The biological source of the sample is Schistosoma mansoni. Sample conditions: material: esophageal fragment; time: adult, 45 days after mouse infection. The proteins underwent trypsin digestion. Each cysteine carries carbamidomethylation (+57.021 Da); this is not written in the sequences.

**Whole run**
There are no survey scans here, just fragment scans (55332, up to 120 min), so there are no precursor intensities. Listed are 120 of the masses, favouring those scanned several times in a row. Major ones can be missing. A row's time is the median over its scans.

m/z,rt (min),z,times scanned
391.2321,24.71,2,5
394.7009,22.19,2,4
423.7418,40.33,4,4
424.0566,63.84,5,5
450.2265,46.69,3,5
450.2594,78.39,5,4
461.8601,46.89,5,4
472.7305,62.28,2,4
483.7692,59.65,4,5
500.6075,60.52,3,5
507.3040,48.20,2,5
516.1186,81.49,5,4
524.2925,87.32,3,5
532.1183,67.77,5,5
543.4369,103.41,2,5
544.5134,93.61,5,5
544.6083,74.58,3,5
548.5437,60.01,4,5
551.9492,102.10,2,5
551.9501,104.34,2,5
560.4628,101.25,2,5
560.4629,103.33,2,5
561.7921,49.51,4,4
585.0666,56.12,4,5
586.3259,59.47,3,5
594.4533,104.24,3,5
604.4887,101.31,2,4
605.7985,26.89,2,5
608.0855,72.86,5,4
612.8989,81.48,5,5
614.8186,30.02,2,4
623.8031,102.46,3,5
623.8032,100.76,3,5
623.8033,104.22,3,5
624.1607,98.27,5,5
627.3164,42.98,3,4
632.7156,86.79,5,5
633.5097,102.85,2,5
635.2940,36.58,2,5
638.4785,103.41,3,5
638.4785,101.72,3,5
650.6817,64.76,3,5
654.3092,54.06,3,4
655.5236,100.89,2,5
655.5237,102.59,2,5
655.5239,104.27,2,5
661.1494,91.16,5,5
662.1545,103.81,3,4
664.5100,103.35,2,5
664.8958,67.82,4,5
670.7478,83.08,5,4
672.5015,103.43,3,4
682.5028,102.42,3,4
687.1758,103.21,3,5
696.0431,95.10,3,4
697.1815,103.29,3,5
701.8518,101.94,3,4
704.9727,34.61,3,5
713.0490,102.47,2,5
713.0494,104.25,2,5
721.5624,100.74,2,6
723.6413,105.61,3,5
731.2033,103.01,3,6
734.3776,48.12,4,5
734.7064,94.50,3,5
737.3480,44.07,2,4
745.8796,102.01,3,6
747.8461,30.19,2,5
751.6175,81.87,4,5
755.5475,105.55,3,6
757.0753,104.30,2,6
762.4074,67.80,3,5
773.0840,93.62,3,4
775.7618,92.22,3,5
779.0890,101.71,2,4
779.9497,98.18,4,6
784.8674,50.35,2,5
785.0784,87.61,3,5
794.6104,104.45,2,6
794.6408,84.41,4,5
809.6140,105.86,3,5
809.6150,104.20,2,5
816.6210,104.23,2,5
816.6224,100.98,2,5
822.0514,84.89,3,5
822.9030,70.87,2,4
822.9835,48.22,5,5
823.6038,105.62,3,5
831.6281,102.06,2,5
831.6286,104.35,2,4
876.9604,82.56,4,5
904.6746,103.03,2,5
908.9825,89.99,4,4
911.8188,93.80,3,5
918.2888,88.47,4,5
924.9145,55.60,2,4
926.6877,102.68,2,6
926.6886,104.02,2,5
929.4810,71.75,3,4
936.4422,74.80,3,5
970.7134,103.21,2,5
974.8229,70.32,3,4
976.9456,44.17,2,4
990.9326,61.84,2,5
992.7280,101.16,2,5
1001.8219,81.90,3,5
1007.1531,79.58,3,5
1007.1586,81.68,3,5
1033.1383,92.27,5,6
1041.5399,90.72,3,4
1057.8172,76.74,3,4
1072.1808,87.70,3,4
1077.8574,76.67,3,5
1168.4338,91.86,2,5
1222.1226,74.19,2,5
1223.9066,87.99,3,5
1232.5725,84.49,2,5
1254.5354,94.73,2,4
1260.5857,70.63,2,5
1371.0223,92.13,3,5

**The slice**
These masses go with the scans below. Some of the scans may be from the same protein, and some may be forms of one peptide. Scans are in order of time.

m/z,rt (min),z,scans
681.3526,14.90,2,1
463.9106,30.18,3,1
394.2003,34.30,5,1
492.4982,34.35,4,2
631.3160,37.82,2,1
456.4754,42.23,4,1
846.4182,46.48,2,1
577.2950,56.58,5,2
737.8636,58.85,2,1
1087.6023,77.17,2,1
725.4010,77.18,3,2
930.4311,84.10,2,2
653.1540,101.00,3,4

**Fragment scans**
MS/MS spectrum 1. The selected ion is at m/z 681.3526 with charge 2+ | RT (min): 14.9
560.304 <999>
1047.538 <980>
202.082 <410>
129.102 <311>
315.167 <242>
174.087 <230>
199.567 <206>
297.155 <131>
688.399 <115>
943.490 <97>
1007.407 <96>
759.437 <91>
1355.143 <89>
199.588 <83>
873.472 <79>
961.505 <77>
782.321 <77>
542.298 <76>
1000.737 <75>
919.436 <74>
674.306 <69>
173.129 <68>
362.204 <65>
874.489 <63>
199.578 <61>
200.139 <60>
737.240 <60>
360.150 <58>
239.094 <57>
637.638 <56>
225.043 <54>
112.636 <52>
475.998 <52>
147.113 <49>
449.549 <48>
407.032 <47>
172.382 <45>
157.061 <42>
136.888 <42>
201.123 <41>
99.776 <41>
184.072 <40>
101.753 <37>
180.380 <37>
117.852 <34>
Sequence: NSISSNAKPTSQK (confidence 0.99)
Matched peaks: 129.102 -> y1-18, 147.113 -> y1, 173.129 -> internal-SI-28, 174.087 -> a2, 184.072 -> b2-18, 200.139 -> internal-AK, 201.123 -> internal-SI, 202.082 -> b2, 297.155 -> b3-18, 315.167 -> b3, 360.150 -> internal-SSNA, 362.204 -> y3, 542.298 -> y5-18, 560.304 -> y5, 674.306 -> b7, 688.399 -> y6, 759.437 -> y7, 873.472 -> y8, 943.490 -> y9-17, 1047.538 -> y10

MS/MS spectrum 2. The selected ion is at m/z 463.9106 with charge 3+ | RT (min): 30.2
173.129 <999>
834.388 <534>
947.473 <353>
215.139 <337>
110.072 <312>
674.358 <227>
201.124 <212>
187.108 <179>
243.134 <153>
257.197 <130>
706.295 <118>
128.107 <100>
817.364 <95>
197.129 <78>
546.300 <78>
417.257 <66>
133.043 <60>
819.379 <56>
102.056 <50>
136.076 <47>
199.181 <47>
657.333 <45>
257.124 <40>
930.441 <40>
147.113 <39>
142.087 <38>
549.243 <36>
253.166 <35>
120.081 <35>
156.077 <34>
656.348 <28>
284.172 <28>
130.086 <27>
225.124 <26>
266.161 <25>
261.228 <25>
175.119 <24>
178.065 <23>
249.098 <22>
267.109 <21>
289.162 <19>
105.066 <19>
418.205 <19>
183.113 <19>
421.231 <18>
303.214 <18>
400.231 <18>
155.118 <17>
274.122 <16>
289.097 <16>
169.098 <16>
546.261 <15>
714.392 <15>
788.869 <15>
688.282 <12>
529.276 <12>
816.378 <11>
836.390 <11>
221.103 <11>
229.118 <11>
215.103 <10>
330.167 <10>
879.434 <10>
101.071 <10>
Sequence: SIEIICQENRK (confidence 0.99)
Matched peaks: 101.071 -> Q immonium, 102.056 -> E immonium, 130.086 -> y1-17, 133.043 -> C(cam) immonium, 147.113 -> y1, 173.129 -> a2, 183.113 -> b2-18, 201.124 -> b2, 215.139 -> internal-IE-28, 225.124 -> internal-IE-18, 243.134 -> internal-IE, 274.122 -> internal-IC, 289.097 -> internal-CQ, 303.214 -> y2, 330.167 -> b3, 400.231 -> y3-17, 417.257 -> y3, 529.276 -> y4-17, 546.300 -> y4, 656.348 -> y5-18, 657.333 -> y5-17, 674.358 -> y5, 816.378 -> y6-18, 817.364 -> y6-17, 834.388 -> y6, 930.441 -> y7-17, 947.473 -> y7

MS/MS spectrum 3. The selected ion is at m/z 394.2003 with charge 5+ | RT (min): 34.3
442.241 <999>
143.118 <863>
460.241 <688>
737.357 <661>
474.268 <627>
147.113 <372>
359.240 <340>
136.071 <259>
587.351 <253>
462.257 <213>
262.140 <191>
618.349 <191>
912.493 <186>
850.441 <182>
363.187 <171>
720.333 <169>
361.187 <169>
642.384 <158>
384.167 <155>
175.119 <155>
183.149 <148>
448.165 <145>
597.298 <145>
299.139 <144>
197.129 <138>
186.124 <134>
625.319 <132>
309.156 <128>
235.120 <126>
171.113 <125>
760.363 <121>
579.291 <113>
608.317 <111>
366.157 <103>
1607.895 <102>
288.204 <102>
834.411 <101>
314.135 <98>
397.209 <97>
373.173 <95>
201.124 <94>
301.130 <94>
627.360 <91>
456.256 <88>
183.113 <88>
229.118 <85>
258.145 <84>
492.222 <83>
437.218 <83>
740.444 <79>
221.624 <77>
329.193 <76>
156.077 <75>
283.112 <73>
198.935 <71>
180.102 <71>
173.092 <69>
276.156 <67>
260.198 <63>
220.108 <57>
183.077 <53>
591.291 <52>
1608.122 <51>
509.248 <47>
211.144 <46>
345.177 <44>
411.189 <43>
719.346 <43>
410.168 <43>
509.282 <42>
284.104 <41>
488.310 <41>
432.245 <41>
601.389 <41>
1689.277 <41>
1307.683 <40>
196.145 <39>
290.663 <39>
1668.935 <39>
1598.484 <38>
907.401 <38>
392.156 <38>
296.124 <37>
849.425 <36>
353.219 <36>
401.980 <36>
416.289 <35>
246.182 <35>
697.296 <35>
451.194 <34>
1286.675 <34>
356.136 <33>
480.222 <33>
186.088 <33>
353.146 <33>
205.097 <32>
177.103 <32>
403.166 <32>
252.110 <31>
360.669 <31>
Sequence: KEHNVELPIM(+15.99)YHPTDK (confidence 0.99)
Matched peaks: 147.113 -> y1, 173.092 -> y3-18^2, 258.145 -> b2, 262.140 -> y2, 296.124 -> internal-PTD-18, 314.135 -> internal-PTD, 345.177 -> y3-18, 360.669 -> b6-17^2, 363.187 -> y3, 448.165 -> internal-M(+15.99)YH, 451.194 -> internal-HPTD, 460.241 -> y4, 480.222 -> internal-EHNV, 492.222 -> b4-17, 509.248 -> b4, 579.291 -> y5-18, 591.291 -> b5-17, 597.298 -> y5, 608.317 -> b5, 719.346 -> b6-18, 720.333 -> b6-17, 737.357 -> b6, 760.363 -> y6, 850.441 -> b7, 907.401 -> y7

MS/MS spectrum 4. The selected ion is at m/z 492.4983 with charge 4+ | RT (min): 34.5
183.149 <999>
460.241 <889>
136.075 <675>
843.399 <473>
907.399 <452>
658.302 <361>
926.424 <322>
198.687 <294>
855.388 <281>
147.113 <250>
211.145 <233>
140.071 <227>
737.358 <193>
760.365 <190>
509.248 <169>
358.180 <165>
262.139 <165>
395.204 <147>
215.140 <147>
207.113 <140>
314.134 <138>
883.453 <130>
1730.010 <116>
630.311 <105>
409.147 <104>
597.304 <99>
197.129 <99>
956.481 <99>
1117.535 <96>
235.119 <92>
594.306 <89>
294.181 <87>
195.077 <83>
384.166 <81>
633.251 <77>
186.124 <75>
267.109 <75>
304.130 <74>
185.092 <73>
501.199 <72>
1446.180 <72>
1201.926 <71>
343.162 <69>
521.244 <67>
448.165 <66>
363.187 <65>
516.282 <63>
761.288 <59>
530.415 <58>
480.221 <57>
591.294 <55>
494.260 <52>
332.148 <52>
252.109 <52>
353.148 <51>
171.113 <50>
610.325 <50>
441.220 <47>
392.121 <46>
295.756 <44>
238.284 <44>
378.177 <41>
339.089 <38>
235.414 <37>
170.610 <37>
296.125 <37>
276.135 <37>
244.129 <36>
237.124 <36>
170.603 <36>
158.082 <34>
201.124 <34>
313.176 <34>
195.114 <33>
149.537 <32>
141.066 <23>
Same neutral mass as scan 3, at another charge and at about the same time. The peaks in common include scan 3's b6, y1, y2, y3, y4, y5, y6 and y7.
Sequence: KEHNVELPIM(+15.99)YHPTDK (confidence 0.99)
Matched peaks: 136.075 -> Y immonium, 147.113 -> y1, 244.129 -> y2-18, 262.139 -> y2, 296.125 -> internal-PTD-18, 314.134 -> internal-PTD, 343.162 -> internal-NVE, 358.180 -> internal-PIM(+15.99), 363.187 -> y3, 378.177 -> b3-17, 395.204 -> b3, 448.165 -> internal-M(+15.99)YH, 460.241 -> y4, 480.221 -> internal-EHNV, 509.248 -> b4, 521.244 -> internal-PIM(+15.99)Y, 591.294 -> b5-17, 597.304 -> y5, 658.302 -> internal-PIM(+15.99)YH, 737.358 -> b6, 760.365 -> y6, 843.399 -> y7-64, 907.399 -> y7, 956.481 -> y8-64, 1117.535 -> y9

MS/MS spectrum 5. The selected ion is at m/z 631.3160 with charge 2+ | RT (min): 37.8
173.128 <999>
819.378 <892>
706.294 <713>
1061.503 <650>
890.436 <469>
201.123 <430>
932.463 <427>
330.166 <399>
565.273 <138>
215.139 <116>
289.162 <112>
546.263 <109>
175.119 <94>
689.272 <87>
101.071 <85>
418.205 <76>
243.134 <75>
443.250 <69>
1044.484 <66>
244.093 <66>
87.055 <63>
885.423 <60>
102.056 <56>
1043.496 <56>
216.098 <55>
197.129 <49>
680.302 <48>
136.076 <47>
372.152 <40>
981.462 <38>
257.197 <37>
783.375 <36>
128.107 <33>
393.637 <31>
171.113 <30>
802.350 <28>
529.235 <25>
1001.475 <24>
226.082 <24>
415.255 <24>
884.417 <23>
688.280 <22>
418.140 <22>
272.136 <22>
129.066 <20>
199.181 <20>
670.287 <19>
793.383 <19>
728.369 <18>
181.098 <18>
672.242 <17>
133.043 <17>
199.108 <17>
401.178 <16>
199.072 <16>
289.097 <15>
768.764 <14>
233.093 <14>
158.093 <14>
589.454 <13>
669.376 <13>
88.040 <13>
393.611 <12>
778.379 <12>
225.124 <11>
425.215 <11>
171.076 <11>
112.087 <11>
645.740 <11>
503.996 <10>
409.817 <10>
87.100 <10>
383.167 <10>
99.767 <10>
Against scan 2, the neutral mass is about 128.09 Da lighter. The peaks in common include scan 2's b2 and b3. Moved by the same mass: scan 2's y2 to 175.119 (y1 here), y3 to 289.162 (y2 here), y4 to 418.205 (y3 here), y5 to 546.263 (y4 here), y6 to 706.294 (y5 here).
Sequence: SIEIICQENR (confidence 0.99)
Matched peaks: 87.055 -> N immonium, 101.071 -> Q immonium, 102.056 -> E immonium, 112.087 -> R-17 immonium, 133.043 -> C(cam) immonium, 158.093 -> y1-17, 173.128 -> a2, 175.119 -> y1, 201.123 -> b2, 215.139 -> internal-IE-28, 216.098 -> internal-EN-28, 225.124 -> internal-IE-18, 226.082 -> internal-EN-18, 243.134 -> internal-IE, 244.093 -> internal-EN, 272.136 -> y2-17, 289.097 -> internal-CQ, 289.162 -> y2, 330.166 -> b3, 372.152 -> internal-QEN, 401.178 -> y3-17, 415.255 -> a4, 418.140 -> internal-CQE, 418.205 -> y3, 443.250 -> b4, 529.235 -> y4-17, 546.263 -> y4, 688.280 -> y5-18, 689.272 -> y5-17, 706.294 -> y5, 802.350 -> y6-17, 819.378 -> y6, 932.463 -> y7, 1043.496 -> y8-18, 1044.484 -> y8-17, 1061.503 -> y8

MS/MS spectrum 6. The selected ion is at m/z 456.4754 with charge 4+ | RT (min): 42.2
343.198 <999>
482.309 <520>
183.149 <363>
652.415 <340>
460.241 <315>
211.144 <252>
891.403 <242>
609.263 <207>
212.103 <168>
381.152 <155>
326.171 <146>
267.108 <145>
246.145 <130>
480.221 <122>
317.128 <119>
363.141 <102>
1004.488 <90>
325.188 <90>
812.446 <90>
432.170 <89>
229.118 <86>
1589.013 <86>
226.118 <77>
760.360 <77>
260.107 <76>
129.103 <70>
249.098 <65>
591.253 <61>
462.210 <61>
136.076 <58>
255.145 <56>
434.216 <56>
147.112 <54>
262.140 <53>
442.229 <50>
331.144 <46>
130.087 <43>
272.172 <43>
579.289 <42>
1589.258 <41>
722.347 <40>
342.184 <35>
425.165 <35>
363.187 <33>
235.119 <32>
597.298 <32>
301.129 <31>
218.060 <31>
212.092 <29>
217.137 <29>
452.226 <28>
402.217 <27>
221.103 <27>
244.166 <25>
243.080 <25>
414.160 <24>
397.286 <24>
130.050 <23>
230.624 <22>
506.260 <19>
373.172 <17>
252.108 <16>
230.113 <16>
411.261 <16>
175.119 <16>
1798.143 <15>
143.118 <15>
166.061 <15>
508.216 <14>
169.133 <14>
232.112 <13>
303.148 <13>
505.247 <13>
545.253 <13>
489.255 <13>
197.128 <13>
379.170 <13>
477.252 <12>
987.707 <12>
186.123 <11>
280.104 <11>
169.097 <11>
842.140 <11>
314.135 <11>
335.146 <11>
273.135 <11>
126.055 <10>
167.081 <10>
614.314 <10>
Relative to scan 4, the neutral mass is about 144.09 Da lighter. Shared peaks include scan 4's y1, y2, y3, y4, y5 and y6.
Sequence: EHNVELPIMYHPTDK (confidence 0.99)
Matched peaks: 129.103 -> y1-18, 130.087 -> y1-17, 136.076 -> Y immonium, 147.112 -> y1, 230.624 -> y4^2, 249.098 -> b2-18, 262.140 -> y2, 267.108 -> b2, 314.135 -> internal-PTD, 342.184 -> internal-PIM, 363.141 -> b3-18, 363.187 -> y3, 381.152 -> b3, 432.170 -> internal-MYH, 442.229 -> y4-18, 452.226 -> a4, 460.241 -> y4, 462.210 -> b4-18, 480.221 -> b4, 505.247 -> internal-PIMY, 545.253 -> internal-IMYH, 579.289 -> y5-18, 591.253 -> b5-18, 597.298 -> y5, 609.263 -> b5, 722.347 -> b6, 760.360 -> y6, 891.403 -> y7, 1004.488 -> y8

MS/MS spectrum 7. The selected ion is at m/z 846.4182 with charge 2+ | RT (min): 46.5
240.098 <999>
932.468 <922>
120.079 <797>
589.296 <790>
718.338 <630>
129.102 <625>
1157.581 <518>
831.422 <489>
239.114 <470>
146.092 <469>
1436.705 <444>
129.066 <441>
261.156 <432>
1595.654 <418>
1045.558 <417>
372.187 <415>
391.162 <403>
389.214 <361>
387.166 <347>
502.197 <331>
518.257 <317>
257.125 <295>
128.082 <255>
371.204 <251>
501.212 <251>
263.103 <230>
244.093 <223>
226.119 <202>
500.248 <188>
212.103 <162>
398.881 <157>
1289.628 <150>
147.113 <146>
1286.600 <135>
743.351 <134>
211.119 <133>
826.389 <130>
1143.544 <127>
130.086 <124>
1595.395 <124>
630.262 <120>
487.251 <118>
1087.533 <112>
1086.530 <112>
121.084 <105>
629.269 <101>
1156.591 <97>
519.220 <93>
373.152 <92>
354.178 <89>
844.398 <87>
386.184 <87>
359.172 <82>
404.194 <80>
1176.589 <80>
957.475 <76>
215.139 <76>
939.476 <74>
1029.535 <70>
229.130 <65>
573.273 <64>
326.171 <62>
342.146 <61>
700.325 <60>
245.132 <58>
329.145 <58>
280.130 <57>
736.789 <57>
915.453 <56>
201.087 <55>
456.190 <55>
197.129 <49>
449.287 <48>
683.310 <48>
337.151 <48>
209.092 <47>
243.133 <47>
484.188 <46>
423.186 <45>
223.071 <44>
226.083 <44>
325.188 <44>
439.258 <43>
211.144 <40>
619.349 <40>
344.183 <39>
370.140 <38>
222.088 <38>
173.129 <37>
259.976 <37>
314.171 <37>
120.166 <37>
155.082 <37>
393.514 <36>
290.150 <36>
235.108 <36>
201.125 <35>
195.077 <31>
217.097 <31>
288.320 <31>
Sequence: QQFDQLTLEAEQNK (confidence 0.99)
Matched peaks: 120.079 -> F immonium, 121.084 -> F immonium M+1, 129.102 -> y1-18, 130.086 -> y1-17, 147.113 -> y1, 197.129 -> internal-LT-18, 201.087 -> internal-EA, 215.139 -> internal-LT, 229.130 -> a2, 235.108 -> internal-FD-28, 239.114 -> b2-18, 240.098 -> b2-17, 243.133 -> internal-LE, 244.093 -> internal-DQ, 257.125 -> b2, 261.156 -> y2, 263.103 -> internal-FD, 314.171 -> internal-LEA, 326.171 -> internal-TLE-18, 329.145 -> internal-AEQ, 344.183 -> internal-TLE, 371.204 -> y3-18, 372.187 -> y3-17, 386.184 -> b3-18, 387.166 -> b3-17, 389.214 -> y3, 391.162 -> internal-QFD, 404.194 -> b3, 500.248 -> y4-18, 501.212 -> b4-18, 502.197 -> b4-17, 518.257 -> y4, 519.220 -> b4, 589.296 -> y5, 629.269 -> b5-18, 700.325 -> y6-18, 718.338 -> y6, 831.422 -> y7, 932.468 -> y8, 957.475 -> b8-17, 1045.558 -> y9, 1156.591 -> y10-17, 1286.600 -> b11-17

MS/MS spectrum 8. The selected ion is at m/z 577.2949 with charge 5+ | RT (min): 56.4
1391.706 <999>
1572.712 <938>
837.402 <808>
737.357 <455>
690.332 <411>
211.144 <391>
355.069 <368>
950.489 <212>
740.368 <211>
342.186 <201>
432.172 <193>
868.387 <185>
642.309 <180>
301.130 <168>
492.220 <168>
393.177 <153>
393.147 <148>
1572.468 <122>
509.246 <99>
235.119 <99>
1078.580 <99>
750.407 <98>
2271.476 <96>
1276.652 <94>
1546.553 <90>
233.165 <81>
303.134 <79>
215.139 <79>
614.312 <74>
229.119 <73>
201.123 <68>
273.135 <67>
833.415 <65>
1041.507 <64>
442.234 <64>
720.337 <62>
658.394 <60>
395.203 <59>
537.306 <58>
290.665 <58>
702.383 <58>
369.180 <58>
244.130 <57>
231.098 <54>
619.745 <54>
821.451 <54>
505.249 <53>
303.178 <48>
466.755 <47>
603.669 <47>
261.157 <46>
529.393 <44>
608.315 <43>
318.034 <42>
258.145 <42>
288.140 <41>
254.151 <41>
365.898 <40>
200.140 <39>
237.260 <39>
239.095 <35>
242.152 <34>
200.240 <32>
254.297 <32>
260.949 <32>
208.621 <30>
Relative to scan 3, the neutral mass is about 915.47 Da heavier. Recurring here: that scan's b2, b4, b5 and b6.
Sequence: KEHNVELPIMYHPTDKLFNCIQR (confidence 0.99)
Matched peaks: 201.123 -> internal-VE-28, 211.144 -> internal-LP, 229.119 -> internal-VE, 233.165 -> internal-LF-28, 235.119 -> internal-HP, 242.152 -> internal-IQ, 244.130 -> internal-DK, 258.145 -> b2, 261.157 -> internal-LF, 273.135 -> internal-YH-28, 301.130 -> internal-YH, 303.178 -> y2, 342.186 -> internal-PIM, 369.180 -> b6^2, 395.203 -> b3, 432.172 -> internal-MYH, 492.220 -> b4-17, 505.249 -> internal-PIMY, 509.246 -> b4, 608.315 -> b5, 642.309 -> internal-PIMYH, 690.332 -> y5, 702.383 -> internal-PTDKLF, 720.337 -> b6-17, 737.357 -> b6, 833.415 -> b7-17, 837.402 -> y6, 950.489 -> y7, 1078.580 -> y8, 1276.652 -> y10-18, 1391.706 -> y11

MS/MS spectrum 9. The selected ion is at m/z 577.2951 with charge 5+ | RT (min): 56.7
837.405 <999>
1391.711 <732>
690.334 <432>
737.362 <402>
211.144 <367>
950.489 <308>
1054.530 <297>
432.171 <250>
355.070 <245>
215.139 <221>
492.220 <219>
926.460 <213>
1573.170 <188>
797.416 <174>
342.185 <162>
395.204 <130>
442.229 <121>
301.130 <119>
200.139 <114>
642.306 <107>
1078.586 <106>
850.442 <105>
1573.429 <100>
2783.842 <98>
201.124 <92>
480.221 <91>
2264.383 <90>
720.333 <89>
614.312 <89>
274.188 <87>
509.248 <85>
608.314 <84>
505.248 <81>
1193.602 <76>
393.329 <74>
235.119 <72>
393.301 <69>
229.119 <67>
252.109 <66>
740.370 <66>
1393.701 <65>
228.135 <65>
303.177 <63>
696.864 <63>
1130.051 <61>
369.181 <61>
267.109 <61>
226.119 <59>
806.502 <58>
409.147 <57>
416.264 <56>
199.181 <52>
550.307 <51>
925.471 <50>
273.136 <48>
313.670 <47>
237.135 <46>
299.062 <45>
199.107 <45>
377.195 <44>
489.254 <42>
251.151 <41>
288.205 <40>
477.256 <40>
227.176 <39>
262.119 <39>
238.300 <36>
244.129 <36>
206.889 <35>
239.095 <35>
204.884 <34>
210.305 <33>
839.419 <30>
The same precursor as scan 8 and at about the same time. Recurring here: that scan's b6, b6^2, y2, y5, y6, y7, y8 and y11.
Sequence: KEHNVELPIMYHPTDKLFNCIQR (confidence 0.99)
Matched peaks: 199.107 -> internal-PT, 201.124 -> internal-VE-28, 211.144 -> internal-LP, 229.119 -> internal-VE, 235.119 -> internal-HP, 244.129 -> internal-DK, 252.109 -> internal-HN, 262.119 -> internal-FN, 267.109 -> internal-EH, 273.136 -> internal-YH-28, 301.130 -> internal-YH, 303.177 -> y2, 342.185 -> internal-PIM, 369.181 -> b6^2, 377.195 -> b3-18, 395.204 -> b3, 416.264 -> y3, 432.171 -> internal-MYH, 442.229 -> internal-PTDK, 480.221 -> internal-EHNV, 492.220 -> b4-17, 505.248 -> internal-PIMY, 509.248 -> b4, 608.314 -> b5, 642.306 -> internal-PIMYH, 690.334 -> y5, 720.333 -> b6-17, 737.362 -> b6, 837.405 -> y6, 850.442 -> b7, 950.489 -> y7, 1078.586 -> y8, 1193.602 -> y9, 1391.711 -> y11

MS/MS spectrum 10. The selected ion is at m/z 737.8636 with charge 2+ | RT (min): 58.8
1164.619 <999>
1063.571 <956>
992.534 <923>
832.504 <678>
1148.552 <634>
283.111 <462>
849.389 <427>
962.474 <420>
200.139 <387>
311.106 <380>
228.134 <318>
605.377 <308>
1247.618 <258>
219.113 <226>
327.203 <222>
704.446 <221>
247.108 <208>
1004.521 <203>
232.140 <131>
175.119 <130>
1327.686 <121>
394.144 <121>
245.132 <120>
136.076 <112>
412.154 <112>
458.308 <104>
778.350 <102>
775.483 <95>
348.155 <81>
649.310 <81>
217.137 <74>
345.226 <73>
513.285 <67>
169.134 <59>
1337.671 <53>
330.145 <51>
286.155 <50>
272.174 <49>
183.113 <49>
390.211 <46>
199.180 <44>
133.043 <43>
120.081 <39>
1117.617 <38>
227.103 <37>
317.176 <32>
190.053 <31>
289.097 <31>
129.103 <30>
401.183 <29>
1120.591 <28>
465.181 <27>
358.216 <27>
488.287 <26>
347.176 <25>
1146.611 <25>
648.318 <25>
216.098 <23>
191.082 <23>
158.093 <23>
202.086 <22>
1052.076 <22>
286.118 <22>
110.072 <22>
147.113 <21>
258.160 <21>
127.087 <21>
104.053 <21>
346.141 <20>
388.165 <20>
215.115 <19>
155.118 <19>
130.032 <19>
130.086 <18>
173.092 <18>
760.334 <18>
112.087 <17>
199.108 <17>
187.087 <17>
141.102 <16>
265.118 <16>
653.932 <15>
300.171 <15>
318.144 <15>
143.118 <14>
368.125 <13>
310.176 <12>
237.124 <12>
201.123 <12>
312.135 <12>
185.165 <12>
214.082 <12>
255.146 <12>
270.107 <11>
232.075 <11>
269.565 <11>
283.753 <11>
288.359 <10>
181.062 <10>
Sequence: M(+15.99)YTACGAVFLLGR (confidence 0.99)
Matched peaks: 104.053 -> M immonium, 112.087 -> R-17 immonium, 120.081 -> F immonium, 133.043 -> C(cam) immonium, 136.076 -> Y immonium, 158.093 -> y1-17, 173.092 -> internal-TA, 175.119 -> y1, 215.115 -> y2-17, 228.134 -> internal-GAV, 232.075 -> internal-AC, 232.140 -> y2, 237.124 -> internal-YT-28, 247.108 -> b2-64, 265.118 -> internal-YT, 283.111 -> a2, 289.097 -> internal-ACG, 311.106 -> b2, 345.226 -> y3, 348.155 -> b3-64, 388.165 -> internal-CGAV, 394.144 -> b3-18, 412.154 -> b3, 458.308 -> y4, 465.181 -> b4-18, 605.377 -> y5, 704.446 -> y6, 775.483 -> y7, 832.504 -> y8, 992.534 -> y9, 1063.571 -> y10, 1146.611 -> y11-18, 1164.619 -> y11, 1327.686 -> y12

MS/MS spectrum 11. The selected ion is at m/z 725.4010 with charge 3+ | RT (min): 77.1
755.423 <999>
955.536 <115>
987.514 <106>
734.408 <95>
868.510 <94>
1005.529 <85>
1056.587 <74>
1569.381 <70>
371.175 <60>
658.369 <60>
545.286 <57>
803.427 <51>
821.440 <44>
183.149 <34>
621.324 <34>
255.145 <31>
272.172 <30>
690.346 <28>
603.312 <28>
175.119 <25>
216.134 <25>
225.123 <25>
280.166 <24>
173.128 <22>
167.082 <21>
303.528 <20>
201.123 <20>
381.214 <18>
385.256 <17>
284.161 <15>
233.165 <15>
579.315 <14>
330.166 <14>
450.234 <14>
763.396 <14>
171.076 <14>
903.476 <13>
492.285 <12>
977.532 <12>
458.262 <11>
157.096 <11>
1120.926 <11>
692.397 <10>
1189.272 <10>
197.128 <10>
Sequence: (+42.01)-SLSKYISPSLTSLPLCLPR (confidence 0.99)
Matched peaks: 173.128 -> internal-LS-28, 175.119 -> y1, 201.123 -> internal-LS, 216.134 -> internal-SK, 225.123 -> b2-18, 255.145 -> y2-17, 272.172 -> y2, 330.166 -> b3, 371.175 -> internal-PLC, 385.256 -> y3, 458.262 -> b4, 492.285 -> internal-LSKY, 545.286 -> y4, 603.312 -> b5-18, 621.324 -> b5, 658.369 -> y5, 734.408 -> b6, 755.423 -> y6, 803.427 -> b7-18, 821.440 -> b7, 868.510 -> y7, 955.536 -> y8, 977.532 -> a9, 987.514 -> b9-18, 1005.529 -> b9, 1056.587 -> y9

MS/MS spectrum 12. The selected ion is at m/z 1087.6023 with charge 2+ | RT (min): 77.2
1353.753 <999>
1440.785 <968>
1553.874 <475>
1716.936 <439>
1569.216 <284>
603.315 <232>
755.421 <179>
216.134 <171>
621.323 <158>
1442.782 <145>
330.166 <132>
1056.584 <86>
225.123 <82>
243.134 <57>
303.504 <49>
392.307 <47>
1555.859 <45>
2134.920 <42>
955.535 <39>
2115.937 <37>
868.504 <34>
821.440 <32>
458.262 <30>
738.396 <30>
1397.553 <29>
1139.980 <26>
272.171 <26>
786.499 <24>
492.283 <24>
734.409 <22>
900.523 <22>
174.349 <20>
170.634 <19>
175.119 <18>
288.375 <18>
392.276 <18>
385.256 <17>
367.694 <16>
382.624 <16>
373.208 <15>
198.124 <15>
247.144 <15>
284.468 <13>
Same neutral mass as scan 11, in a different charge state and at about the same time. Recurring here: scan 11's b7, y1, y2, y3, y6, y7, y8 and y9.
Sequence: (+42.01)-SLSKYISPSLTSLPLCLPR (confidence 0.99)
Matched peaks: 175.119 -> y1, 198.124 -> internal-SK-18, 216.134 -> internal-SK, 225.123 -> b2-18, 243.134 -> b2, 272.171 -> y2, 330.166 -> b3, 385.256 -> y3, 458.262 -> b4, 492.283 -> internal-LSKY, 603.315 -> b5-18, 621.323 -> b5, 734.409 -> b6, 738.396 -> y6-17, 755.421 -> y6, 821.440 -> b7, 868.504 -> y7, 955.535 -> y8, 1056.584 -> y9, 1353.753 -> y12, 1440.785 -> y13, 1553.874 -> y14, 1716.936 -> y15

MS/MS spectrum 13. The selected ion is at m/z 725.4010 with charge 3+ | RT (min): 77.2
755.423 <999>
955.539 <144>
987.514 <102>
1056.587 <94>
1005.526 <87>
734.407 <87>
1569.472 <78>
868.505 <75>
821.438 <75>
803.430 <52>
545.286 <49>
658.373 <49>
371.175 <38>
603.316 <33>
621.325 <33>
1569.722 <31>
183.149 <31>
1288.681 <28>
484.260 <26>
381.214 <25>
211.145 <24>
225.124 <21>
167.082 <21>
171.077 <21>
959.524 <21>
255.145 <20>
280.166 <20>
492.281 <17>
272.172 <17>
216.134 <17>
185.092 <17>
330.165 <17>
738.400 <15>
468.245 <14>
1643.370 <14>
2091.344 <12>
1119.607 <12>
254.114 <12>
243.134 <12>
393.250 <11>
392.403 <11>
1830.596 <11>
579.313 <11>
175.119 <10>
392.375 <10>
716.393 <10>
Same precursor as scan 11 and at about the same time. Recurring here: scan 11's y1, y2, y4, y5, y6, y7, y8 and y9.
Sequence: (+42.01)-SLSKYISPSLTSLPLCLPR (confidence 0.99)
Matched peaks: 167.082 -> internal-SP-18, 175.119 -> y1, 183.149 -> internal-LP-28, 185.092 -> internal-SP, 211.145 -> internal-LP, 216.134 -> internal-SK, 225.124 -> b2-18, 243.134 -> b2, 255.145 -> y2-17, 272.172 -> y2, 330.165 -> b3, 371.175 -> internal-PLC, 484.260 -> internal-LPLC, 492.281 -> internal-LSKY, 545.286 -> y4, 603.316 -> b5-18, 621.325 -> b5, 658.373 -> y5, 716.393 -> b6-18, 734.407 -> b6, 738.400 -> y6-17, 755.423 -> y6, 803.430 -> b7-18, 821.438 -> b7, 868.505 -> y7, 955.539 -> y8, 987.514 -> b9-18, 1005.526 -> b9, 1056.587 -> y9, 1288.681 -> b12-18

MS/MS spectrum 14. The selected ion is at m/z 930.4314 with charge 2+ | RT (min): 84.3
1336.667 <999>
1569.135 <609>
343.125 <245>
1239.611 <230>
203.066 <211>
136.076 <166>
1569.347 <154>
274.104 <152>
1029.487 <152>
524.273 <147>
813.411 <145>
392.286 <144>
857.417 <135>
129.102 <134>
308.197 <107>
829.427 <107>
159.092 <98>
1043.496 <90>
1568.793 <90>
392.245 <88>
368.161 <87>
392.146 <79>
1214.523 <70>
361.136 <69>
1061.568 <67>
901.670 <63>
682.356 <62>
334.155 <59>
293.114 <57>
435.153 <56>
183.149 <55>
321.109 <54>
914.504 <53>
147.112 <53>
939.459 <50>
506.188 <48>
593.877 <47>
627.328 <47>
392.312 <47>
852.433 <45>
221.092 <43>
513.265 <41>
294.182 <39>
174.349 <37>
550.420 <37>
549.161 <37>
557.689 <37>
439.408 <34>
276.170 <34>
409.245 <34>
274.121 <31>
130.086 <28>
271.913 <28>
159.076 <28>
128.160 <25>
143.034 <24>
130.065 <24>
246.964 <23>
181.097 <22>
Sequence: no peptide assigned

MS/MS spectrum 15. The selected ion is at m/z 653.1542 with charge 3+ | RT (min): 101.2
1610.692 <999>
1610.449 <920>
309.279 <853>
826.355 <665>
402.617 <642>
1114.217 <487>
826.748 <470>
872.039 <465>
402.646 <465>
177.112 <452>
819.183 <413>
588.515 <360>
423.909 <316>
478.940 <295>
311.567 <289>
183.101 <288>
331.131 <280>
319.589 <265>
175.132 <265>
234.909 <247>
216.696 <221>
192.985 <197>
Sequence: no peptide assigned

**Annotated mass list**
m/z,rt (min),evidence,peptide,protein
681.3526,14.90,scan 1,NSISSNAKPTSQK,Microtubule-associated protein RP/EB family member 1 (G4VQH7)
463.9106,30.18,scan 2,SIEIICQENRK,Microtubule-associated protein RP/EB family member 1 (G4VQH7)
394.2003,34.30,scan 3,KEHNVELPIM(+15.99)YHPTDK,"Glutathione S-transferase 3, mitochondrial (A0A5K4FCX1)"
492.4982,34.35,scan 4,KEHNVELPIM(+15.99)YHPTDK,"Glutathione S-transferase 3, mitochondrial (A0A5K4FCX1)"
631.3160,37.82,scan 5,SIEIICQENR,Microtubule-associated protein RP/EB family member 1 (G4VQH7)
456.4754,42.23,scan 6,EHNVELPIMYHPTDK,"Glutathione S-transferase 3, mitochondrial (A0A5K4FCX1)"
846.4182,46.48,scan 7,QQFDQLTLEAEQNK,Microtubule-associated protein RP/EB family member 1 (G4VQH7)
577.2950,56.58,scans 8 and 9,KEHNVELPIMYHPTDKLFNCIQR,"Glutathione S-transferase 3, mitochondrial (A0A5K4FCX1)"
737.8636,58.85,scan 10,M(+15.99)YTACGAVFLLGR,"Glutathione S-transferase 3, mitochondrial (A0A5K4FCX1)"
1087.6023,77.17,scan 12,(+42.01)-SLSKYISPSLTSLPLCLPR,"Glutathione S-transferase 3, mitochondrial (A0A5K4FCX1)"
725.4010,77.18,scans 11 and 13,(+42.01)-SLSKYISPSLTSLPLCLPR,"Glutathione S-transferase 3, mitochondrial (A0A5K4FCX1)"
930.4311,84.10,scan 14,unlabelled,-
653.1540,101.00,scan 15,unlabelled,-

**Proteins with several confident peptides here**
- Scans 1, 2, 5 and 7: 4 peptides of Microtubule-associated protein RP/EB family member 1 (G4VQH7). These scans cover residues 157-169, 205-218 and 237-247 of its 276 residues.
- Scans 3, 4, 6, 8, 9, 10, 11, 12 and 13: 5 peptides of Glutathione S-transferase 3, mitochondrial (A0A5K4FCX1). These scans cover residues 2-20, 48-70 and 96-108 of its 161 residues.